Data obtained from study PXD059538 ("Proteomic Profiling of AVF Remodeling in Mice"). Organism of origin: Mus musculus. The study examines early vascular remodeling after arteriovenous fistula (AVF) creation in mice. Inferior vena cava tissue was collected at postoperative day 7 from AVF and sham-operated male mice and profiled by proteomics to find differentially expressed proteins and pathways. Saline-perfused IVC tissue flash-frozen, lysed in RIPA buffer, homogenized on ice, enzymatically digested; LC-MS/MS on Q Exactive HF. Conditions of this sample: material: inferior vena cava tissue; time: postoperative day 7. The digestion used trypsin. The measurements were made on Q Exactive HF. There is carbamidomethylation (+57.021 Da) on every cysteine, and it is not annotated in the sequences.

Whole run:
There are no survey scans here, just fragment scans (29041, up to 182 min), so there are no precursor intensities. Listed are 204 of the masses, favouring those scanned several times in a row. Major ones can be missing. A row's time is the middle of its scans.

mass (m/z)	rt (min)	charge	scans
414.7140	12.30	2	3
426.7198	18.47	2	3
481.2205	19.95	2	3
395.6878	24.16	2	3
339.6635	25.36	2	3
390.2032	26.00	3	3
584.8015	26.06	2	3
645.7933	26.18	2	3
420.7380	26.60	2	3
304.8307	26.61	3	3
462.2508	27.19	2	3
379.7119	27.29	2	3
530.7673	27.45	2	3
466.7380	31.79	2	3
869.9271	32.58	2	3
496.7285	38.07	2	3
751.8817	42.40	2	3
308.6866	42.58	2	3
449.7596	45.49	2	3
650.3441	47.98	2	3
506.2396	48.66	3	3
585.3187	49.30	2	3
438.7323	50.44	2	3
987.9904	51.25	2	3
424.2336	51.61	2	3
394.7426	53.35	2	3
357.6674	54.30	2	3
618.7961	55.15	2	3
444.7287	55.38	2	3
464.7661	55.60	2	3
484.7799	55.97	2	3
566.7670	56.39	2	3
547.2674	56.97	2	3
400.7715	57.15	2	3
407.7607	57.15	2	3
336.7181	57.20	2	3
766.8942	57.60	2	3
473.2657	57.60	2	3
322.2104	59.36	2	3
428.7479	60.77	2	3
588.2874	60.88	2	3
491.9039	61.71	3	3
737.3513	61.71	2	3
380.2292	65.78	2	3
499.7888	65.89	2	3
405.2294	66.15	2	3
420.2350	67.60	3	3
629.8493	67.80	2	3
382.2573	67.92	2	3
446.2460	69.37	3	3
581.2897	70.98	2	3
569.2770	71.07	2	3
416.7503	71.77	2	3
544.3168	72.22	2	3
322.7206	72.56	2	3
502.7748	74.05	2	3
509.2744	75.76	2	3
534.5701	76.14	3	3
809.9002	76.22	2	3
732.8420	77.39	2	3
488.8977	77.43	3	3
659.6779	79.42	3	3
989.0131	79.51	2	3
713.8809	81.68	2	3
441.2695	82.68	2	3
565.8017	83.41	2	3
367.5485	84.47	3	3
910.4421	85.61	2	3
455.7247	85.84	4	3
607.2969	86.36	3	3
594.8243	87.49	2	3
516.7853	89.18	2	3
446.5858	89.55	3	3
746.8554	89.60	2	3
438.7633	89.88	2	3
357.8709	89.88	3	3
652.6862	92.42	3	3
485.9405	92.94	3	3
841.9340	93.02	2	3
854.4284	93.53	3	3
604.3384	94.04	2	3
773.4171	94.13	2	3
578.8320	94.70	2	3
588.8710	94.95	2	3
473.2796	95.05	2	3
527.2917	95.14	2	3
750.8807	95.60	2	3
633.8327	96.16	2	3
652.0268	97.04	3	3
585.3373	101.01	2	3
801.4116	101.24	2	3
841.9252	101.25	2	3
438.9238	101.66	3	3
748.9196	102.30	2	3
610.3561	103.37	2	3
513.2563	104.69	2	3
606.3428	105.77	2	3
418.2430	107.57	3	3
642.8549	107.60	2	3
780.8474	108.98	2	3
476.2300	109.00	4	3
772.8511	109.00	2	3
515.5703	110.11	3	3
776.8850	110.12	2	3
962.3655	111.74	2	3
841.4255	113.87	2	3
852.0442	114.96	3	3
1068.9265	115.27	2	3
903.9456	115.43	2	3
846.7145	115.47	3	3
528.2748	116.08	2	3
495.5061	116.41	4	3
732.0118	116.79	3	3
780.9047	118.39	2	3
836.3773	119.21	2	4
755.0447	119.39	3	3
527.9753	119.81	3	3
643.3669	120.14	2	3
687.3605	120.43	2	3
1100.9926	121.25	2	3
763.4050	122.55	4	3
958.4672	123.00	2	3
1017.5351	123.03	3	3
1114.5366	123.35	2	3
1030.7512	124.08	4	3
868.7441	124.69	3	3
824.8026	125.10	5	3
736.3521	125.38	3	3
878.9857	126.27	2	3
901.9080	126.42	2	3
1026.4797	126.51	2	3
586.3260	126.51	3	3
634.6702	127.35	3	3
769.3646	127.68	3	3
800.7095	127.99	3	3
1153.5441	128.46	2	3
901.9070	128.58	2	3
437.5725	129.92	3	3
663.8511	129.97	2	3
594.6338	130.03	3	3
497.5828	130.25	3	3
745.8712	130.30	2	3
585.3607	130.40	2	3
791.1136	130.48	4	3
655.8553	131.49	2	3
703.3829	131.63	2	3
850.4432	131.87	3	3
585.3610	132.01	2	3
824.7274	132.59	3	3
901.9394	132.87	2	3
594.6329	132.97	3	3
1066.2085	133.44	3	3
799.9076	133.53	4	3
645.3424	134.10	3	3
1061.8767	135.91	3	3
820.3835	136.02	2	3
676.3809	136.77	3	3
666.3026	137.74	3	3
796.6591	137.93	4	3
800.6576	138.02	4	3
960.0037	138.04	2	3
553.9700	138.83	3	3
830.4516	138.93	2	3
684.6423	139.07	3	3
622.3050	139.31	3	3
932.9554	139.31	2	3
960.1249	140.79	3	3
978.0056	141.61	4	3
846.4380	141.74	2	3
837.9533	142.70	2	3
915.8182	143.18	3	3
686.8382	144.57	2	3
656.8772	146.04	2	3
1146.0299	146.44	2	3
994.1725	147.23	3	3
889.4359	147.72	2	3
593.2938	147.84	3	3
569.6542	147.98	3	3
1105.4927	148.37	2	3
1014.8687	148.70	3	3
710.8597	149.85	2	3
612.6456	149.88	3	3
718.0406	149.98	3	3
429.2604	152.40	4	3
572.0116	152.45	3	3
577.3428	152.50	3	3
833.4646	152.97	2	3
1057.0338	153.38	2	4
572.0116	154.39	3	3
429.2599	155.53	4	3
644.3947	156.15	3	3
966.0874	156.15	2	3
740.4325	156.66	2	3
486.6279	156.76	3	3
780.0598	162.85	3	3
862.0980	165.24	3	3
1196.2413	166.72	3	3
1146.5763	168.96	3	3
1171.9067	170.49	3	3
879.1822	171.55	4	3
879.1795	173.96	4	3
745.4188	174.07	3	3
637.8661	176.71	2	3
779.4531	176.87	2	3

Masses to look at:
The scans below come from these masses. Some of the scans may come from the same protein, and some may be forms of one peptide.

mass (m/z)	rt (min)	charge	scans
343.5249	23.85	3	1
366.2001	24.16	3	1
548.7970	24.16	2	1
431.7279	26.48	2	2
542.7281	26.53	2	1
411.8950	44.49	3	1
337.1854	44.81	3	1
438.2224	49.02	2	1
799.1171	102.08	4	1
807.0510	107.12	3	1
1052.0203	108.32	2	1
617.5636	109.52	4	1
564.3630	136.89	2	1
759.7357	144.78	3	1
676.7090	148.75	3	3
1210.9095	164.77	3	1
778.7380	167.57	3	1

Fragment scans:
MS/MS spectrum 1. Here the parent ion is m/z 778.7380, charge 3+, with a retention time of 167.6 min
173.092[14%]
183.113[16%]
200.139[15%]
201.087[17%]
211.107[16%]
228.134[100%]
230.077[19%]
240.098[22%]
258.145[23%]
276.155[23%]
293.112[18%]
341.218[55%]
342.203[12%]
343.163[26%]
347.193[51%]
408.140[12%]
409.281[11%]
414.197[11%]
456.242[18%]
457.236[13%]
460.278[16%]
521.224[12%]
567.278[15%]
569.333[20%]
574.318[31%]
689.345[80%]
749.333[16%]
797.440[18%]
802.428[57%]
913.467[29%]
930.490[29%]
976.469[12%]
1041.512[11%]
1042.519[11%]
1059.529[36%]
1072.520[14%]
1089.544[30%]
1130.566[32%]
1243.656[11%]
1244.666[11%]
Ions assigned: none
Assignment: unassigned

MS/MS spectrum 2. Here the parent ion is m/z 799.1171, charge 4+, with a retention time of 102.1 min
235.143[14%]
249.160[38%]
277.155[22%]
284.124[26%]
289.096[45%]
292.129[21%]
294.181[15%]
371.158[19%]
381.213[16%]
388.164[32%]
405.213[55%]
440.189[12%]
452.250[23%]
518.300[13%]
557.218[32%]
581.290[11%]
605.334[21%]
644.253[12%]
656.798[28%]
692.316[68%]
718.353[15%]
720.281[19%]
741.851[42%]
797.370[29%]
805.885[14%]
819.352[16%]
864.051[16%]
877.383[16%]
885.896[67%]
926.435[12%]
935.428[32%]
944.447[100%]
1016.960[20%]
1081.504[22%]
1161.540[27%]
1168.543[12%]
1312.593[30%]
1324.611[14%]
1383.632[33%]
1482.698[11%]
Ions assigned:
mz,ion
249.160,a2
277.155,b2
284.124,PAD internal
289.096,CQ internal
292.129,YQ internal
294.181,y2
371.158,SPAD internal
381.213,y3
388.164,VCQ internal
405.213,b3
452.250,y4
518.300,b4
557.218,PADSGE internal
581.290,y5
605.334,b5
656.798,y12(2+)
692.316,y13(2+)
718.353,y6
741.851,y14(2+)
797.370,y15-NH3(2+)
805.885,y15(2+)
877.383,y16-NH3(2+)
885.896,y16(2+)
926.435,y8-H2O
935.428,y17(2+)
944.447,y8
1016.960,y18(2+)
1081.504,y9
1161.540,b11
1168.543,y10
1312.593,y12
1324.611,b12
1383.632,y13
1482.698,y14
Assignment: LYQLSPADSGEYVCQVAGSSHPEHEASFK [99%]

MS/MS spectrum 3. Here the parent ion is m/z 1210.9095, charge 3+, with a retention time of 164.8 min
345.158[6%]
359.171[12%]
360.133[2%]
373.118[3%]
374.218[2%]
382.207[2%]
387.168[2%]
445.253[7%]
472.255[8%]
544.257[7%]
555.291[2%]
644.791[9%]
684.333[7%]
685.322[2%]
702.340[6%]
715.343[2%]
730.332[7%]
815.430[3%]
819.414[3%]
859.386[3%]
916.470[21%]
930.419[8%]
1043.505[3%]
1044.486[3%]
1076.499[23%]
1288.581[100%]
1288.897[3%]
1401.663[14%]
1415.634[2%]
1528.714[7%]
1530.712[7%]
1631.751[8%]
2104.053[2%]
Ions assigned:
mz,ion
345.158,CLA internal
359.171,PNF internal
360.133,b3
373.118,PDC internal
374.218,y3
387.168,AWE internal
445.253,y4
472.255,LPNF internal
544.257,b5
644.791,y11(2+)
702.340,a6
730.332,b6
819.414,y7
859.386,b7
916.470,y8
930.419,b8
1043.505,b9
1076.499,y9
1288.581,y11
1401.663,y12
1415.634,b12
1528.714,b13
1530.712,y13
1631.751,y14
Assignment: AQCLAWEALEDQLPNFLTELPDCPCTLAQAR [99%]

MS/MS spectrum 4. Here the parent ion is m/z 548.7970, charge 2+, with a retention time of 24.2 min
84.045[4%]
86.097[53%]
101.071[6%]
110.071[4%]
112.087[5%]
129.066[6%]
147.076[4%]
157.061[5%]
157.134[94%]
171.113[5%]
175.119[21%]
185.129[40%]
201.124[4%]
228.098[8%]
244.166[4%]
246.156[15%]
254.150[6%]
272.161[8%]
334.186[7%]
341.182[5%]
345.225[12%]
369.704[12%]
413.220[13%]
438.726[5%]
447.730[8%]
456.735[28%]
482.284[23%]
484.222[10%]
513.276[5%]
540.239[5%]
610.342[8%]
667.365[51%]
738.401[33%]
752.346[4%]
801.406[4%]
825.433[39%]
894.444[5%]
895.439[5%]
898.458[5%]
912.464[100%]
Ions assigned:
mz,ion
84.045,imm Q-NH3
86.097,imm L/I
101.071,imm Q
110.071,imm H
112.087,imm R-NH3
129.066,AG internal
157.134,a2
171.113,VA internal
175.119,y1
185.129,b2
201.124,LS internal
244.166,a3
246.156,y2
254.150,b3-H2O
272.161,b3
334.186,y6(2+)
341.182,b4-H2O
345.225,y3
369.704,y7(2+)
413.220,y8(2+)
447.730,y9-H2O(2+)
456.735,y9(2+)
482.284,y4
513.276,y10(2+)
610.342,y5
667.365,y6
738.401,y7
825.433,y8
895.439,y9-NH3
912.464,y9
Assignment: ALSSAGQHVAR [99%]

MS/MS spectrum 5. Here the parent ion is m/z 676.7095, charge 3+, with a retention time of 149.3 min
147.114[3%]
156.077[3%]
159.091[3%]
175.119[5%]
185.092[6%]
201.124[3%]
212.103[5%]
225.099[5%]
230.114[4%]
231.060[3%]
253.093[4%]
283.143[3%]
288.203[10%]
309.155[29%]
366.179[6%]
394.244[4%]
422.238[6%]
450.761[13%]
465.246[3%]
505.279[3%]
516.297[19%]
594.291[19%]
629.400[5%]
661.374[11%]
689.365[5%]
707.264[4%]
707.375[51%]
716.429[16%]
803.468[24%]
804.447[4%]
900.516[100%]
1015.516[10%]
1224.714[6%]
Ions assigned:
mz,ion
175.119,y1
185.092,PS internal
201.124,SL internal
212.103,PN internal
225.099,a2
253.093,b2
288.203,y2
309.155,PPN internal
366.179,b3
422.238,IPPN internal
450.761,y8(2+)
465.246,b4
594.291,b5
629.400,y5
661.374,y12(2+)
689.365,b6-H2O
707.375,b6
716.429,y6
803.468,y7
900.516,y8
1015.516,b9
1224.714,y11
Assignment: DHLVEIPPNLPSSLVELR [99%]

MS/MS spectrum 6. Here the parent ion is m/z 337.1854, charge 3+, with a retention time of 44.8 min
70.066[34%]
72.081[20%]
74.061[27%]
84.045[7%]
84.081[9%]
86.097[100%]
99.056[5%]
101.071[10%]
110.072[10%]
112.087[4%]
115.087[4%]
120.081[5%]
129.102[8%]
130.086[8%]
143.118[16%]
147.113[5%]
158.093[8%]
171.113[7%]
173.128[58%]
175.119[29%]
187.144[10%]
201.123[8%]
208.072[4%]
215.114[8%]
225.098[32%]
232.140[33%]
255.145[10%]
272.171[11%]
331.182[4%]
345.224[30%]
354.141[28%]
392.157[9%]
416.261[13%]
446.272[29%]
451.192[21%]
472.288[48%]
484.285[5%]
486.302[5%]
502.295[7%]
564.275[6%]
Ions assigned:
mz,ion
70.066,imm P
74.061,imm T
84.045,imm E-H2O
86.097,imm L/I
110.072,imm H
112.087,imm R-NH3
143.118,LG-CO internal
158.093,y1-NH3
171.113,LG internal
175.119,y1
215.114,y2-NH3
225.098,b2
232.140,y2
331.182,parent-H2O(3+)
345.224,y3
354.141,b3
446.272,y4
451.192,b4
564.275,b5
Assignment: SHEPLTLGR [99%]

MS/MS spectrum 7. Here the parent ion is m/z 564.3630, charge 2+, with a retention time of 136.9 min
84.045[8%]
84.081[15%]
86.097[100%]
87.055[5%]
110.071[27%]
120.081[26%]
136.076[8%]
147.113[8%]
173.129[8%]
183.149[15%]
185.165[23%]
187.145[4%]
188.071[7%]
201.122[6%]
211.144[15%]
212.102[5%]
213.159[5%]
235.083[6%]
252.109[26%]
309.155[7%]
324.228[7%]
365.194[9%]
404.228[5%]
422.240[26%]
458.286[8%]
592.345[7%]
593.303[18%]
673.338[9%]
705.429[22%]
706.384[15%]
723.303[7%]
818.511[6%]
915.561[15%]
Ions assigned:
mz,ion
84.045,imm Q-NH3
84.081,imm K-NH3
86.097,imm L/I
120.081,imm F
147.113,y1
183.149,IP-CO internal
185.165,a2
211.144,IP internal
213.159,b2
324.228,IPL internal
458.286,y8(2+)
592.345,y5
705.429,y6
818.511,y7
915.561,y8
Assignment: VIPLIIQGFK [99%]

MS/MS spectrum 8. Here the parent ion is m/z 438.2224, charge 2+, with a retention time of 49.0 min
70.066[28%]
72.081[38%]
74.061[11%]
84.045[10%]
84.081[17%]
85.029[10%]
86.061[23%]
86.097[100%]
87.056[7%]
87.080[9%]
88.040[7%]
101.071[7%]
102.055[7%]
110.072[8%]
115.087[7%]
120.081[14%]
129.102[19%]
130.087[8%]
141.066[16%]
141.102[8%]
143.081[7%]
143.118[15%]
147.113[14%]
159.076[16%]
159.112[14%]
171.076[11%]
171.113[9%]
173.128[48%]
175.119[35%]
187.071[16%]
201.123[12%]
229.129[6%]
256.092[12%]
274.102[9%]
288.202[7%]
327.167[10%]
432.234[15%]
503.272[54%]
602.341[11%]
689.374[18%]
Ions assigned:
mz,ion
72.081,imm V
88.040,imm D
159.076,a2
175.119,y1
187.071,b2
229.129,y2-NH3
256.092,b3-H2O
274.102,b3
432.234,y3
503.272,y4
602.341,y5
689.374,y6
Assignment: ADSVAWAR [99%]

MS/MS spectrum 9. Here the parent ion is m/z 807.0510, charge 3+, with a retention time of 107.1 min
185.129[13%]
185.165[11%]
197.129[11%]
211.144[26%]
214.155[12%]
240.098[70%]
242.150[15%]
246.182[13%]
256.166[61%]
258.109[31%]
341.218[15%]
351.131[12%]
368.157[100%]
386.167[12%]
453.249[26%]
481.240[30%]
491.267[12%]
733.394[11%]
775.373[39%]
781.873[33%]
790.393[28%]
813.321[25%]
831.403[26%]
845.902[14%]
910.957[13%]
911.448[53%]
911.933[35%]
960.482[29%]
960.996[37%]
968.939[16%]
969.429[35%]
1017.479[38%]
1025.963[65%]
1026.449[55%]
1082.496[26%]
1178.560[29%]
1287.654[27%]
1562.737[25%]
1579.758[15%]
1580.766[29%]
Ions assigned:
mz,ion
246.182,y2
256.166,b3
341.218,LLN internal
781.873,y13(2+)
831.403,y14(2+)
968.939,y16(2+)
1025.963,y17(2+)
1082.496,y18(2+)
1287.654,y11
1562.737,y13
Assignment: AALLNDCVCDGLERPICESVK [90%]

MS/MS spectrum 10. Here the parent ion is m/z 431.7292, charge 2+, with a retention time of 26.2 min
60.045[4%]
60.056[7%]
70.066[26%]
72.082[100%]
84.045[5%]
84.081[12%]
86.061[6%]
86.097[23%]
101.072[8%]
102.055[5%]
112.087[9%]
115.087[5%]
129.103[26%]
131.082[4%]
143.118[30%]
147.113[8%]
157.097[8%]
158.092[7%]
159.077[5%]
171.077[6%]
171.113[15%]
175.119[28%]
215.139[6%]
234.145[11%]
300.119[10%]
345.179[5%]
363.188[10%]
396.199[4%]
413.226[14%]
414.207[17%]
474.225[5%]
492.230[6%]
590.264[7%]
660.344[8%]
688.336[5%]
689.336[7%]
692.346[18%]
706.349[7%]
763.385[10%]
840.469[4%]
Ions assigned:
mz,ion
60.045,imm S
72.082,imm V
84.045,imm E-H2O
84.081,imm K-NH3
86.097,imm L/I
102.055,imm E
129.103,y1-H2O
131.082,AS-CO internal
143.118,a2
147.113,y1
159.077,AS internal
171.113,b2
234.145,y2
345.179,y3-H2O
363.188,y3
474.225,y4-H2O
492.230,y4
692.346,y6
763.385,y7
Assignment: VASLEESK [99%]

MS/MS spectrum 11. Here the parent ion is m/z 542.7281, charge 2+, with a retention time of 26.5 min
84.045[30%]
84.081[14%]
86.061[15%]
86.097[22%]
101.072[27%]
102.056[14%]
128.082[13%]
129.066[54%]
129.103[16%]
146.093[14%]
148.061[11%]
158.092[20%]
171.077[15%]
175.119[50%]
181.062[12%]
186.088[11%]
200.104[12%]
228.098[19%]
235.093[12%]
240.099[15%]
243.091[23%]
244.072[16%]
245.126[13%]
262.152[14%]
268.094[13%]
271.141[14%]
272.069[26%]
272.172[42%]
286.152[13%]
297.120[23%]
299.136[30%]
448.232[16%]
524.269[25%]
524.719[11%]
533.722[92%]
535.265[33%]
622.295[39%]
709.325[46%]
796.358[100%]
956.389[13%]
Ions assigned:
mz,ion
84.045,imm Q-NH3
101.072,a1
158.092,y1-NH3
175.119,y1
245.126,y2-NH3
262.152,y2
272.069,b2-NH3
448.232,y3
533.722,parent-H2O(2+)
535.265,y4
622.295,y5
709.325,y6
796.358,y7
956.389,y8
Assignment: QCSSSSWSR [99%]

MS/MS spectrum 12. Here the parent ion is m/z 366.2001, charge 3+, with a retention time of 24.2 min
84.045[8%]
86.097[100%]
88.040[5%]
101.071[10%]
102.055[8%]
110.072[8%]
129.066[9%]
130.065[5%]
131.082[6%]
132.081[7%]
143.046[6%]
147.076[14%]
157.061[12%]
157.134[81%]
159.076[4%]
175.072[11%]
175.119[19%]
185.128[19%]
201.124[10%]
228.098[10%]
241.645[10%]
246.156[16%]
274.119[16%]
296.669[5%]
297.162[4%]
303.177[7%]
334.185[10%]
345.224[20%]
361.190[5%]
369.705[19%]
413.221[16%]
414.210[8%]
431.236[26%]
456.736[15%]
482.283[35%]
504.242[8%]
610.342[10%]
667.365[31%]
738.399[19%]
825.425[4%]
The same neutral mass as scan 4, at another charge and at about the same time. Recurring here: that scan's y5, y6, y6(2+), y7, y7(2+), y8, y8(2+) and y9(2+).
Ions assigned:
mz,ion
84.045,imm Q-NH3
86.097,imm L/I
101.071,imm Q
110.072,imm H
129.066,AG internal
131.082,SA-CO internal
147.076,SS-CO internal
157.061,SS-H2O internal
157.134,a2
159.076,SA internal
175.072,SS internal
175.119,y1
185.128,b2
201.124,LS internal
241.645,y4(2+)
246.156,y2
297.162,y5-NH3(2+)
334.185,y6(2+)
345.224,y3
361.190,y7-NH3(2+)
369.705,y7(2+)
413.221,y8(2+)
456.736,y9(2+)
482.283,y4
610.342,y5
667.365,y6
738.399,y7
825.425,y8
Assignment: ALSSAGQHVAR [99%]

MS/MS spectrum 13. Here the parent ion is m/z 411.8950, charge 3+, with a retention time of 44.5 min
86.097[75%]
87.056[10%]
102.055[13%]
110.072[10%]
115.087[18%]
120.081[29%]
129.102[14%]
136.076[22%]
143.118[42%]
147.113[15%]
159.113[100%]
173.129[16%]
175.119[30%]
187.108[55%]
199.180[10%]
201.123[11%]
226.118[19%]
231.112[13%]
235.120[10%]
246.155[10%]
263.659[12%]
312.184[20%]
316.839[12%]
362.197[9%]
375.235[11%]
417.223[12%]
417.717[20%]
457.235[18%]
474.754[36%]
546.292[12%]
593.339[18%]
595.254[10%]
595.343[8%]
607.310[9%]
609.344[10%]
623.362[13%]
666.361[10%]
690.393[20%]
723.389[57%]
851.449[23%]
Ions assigned:
mz,ion
86.097,imm L/I
110.072,imm H
159.113,a2
173.129,SL-CO internal
175.119,y1
187.108,b2
201.123,SL internal
226.118,PQ internal
235.120,PH internal
316.839,y9(3+)
362.197,y7(2+)
375.235,y3
417.223,y8-H2O(2+)
417.717,y8-NH3(2+)
474.754,y9(2+)
609.344,y5
666.361,y6
723.389,y7
851.449,y8
Assignment: SVVPQGGPHSLR [99%]

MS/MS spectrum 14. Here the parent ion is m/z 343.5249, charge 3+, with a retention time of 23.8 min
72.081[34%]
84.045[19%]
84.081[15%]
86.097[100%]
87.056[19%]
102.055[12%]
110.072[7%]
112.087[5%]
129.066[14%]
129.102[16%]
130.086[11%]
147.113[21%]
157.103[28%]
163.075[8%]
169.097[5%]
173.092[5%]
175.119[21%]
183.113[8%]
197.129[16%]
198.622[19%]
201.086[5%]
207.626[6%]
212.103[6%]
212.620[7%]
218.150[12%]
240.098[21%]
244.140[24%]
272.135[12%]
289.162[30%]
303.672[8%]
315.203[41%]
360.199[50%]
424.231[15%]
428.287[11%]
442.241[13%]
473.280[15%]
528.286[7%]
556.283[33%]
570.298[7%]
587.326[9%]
Ions assigned:
mz,ion
86.097,imm L/I
87.056,imm N
112.087,imm R-NH3
175.119,y1
212.620,b4-H2O(2+)
244.140,b2
272.135,y2-NH3
289.162,y2
360.199,y3
424.231,b4-H2O
442.241,b4
473.280,y4
528.286,a5
556.283,b5
570.298,y5-NH3
587.326,y5
Assignment: RSPTNLANR [99%]

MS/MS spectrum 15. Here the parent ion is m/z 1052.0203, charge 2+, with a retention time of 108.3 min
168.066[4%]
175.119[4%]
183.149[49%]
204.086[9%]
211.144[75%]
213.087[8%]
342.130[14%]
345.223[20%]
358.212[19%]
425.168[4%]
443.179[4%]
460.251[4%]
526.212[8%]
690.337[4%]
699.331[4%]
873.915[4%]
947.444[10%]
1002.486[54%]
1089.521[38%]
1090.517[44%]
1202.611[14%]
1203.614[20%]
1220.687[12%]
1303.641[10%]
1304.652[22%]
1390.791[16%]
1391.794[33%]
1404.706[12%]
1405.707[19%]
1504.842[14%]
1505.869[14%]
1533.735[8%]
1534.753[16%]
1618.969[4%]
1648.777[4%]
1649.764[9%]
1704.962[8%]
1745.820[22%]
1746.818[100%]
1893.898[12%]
Ions assigned:
mz,ion
175.119,y1
183.149,a2
211.144,b2
213.087,PD internal
342.130,PDE internal
345.223,y3
358.212,b3
443.179,PDET internal
460.251,y4
690.337,y6
699.331,b6
1002.486,y9
1089.521,y10
1090.517,y10 isotope
1202.611,y11
1203.614,y11 isotope
1303.641,y12
1404.706,y13
1405.707,y13 isotope
1533.735,y14
1648.777,y15
1745.820,y16
Assignment: PLFPDETTLSPSQTEDVAR [99%]

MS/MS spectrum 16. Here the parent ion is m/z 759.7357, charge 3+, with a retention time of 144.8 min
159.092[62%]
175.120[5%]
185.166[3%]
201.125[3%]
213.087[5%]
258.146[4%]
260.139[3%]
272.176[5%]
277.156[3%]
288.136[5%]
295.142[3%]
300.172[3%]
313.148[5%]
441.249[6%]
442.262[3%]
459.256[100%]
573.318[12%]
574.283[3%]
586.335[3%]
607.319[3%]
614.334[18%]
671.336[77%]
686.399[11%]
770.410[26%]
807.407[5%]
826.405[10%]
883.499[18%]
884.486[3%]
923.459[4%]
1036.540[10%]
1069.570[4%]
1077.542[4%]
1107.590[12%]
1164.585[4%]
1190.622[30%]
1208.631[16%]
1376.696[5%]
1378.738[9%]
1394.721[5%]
Ions assigned:
mz,ion
159.092,imm W
201.125,SL internal
213.087,PD internal
258.146,y2-NH3
260.139,TW-CO internal
272.176,WL-CO internal
277.156,b2
288.136,TW internal
295.142,PSQ-H2O internal
300.172,WL internal
313.148,PSQ internal
441.249,y4-H2O
459.256,y4
574.283,y5
586.335,a5
614.334,b5
671.336,y6
770.410,y7
826.405,b7
883.499,y8
923.459,b8
1036.540,b9
1069.570,y9
1107.590,b10
1190.622,b11-H2O
1208.631,b11
1376.696,b12-H2O
1394.721,b12
Assignment: LYSLHPDPIATWLVPDPSQK [99%]

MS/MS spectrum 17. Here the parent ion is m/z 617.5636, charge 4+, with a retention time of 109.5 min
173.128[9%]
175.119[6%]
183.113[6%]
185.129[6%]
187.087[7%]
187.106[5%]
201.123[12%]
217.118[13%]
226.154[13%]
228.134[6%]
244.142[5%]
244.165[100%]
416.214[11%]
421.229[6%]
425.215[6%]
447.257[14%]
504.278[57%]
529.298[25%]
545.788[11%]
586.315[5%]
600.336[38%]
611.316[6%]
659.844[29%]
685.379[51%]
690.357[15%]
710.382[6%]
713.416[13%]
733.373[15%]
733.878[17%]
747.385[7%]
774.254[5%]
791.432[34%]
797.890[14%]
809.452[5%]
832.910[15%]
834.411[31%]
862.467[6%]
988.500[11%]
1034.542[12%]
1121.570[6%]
Ions assigned:
mz,ion
185.129,LA internal
187.106,SV internal
226.154,y2-H2O
244.165,y2
416.214,y4
425.215,b4
529.298,y5
545.788,b11(2+)
586.315,b12-H2O(2+)
600.336,y6
611.316,b6
659.844,b13(2+)
710.382,b7
713.416,y7
733.373,b14(2+)
733.878,b14(2+) isotope
797.890,b15(2+)
809.452,b8
Assignment: TSVHSVVVGHSVEFECLALGDPK [99%]

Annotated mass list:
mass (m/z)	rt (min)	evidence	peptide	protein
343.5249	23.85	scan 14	RSPTNLANR	Hspg2
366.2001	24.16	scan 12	ALSSAGQHVAR	Hspg2
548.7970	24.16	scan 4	ALSSAGQHVAR	Hspg2
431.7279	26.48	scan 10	VASLEESK	Ckap4
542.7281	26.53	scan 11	QCSSSSWSR	Hspg2
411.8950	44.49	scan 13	SVVPQGGPHSLR	Hspg2
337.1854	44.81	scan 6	SHEPLTLGR	a variant or close relative of Hspg2
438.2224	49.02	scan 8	ADSVAWAR	Susd2
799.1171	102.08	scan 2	LYQLSPADSGEYVCQVAGSSHPEHEASFK	Hspg2
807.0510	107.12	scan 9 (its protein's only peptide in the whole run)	AALLNDCVCDGLERPICESVK	Gas1 (rests on one peptide)
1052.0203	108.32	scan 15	PLFPDETTLSPSQTEDVAR	Susd2
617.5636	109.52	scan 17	TSVHSVVVGHSVEFECLALGDPK	Hspg2
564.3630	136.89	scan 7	VIPLIIQGFK	Sephs1
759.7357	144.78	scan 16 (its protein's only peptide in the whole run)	LYSLHPDPIATWLVPDPSQK	Spp1 (rests on one peptide)
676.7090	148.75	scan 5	DHLVEIPPNLPSSLVELR	Bgn (or a close relative)
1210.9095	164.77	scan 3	AQCLAWEALEDQLPNFLTELPDCPCTLAQAR	Susd2
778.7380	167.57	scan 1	unassigned	-

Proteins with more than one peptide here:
- Scans 2, 4, 6, 11, 12, 13, 14 and 17: 7 peptides of Basement membrane-specific heparan sulfate proteoglycan core protein (Hspg2, Q05793) or of its close relatives.
- Scans 3, 8 and 15: 3 peptides of Sushi domain-containing protein 2 (Susd2, Q9DBX3). These scans cover residues 280-318 and 660-678 of its 820 residues.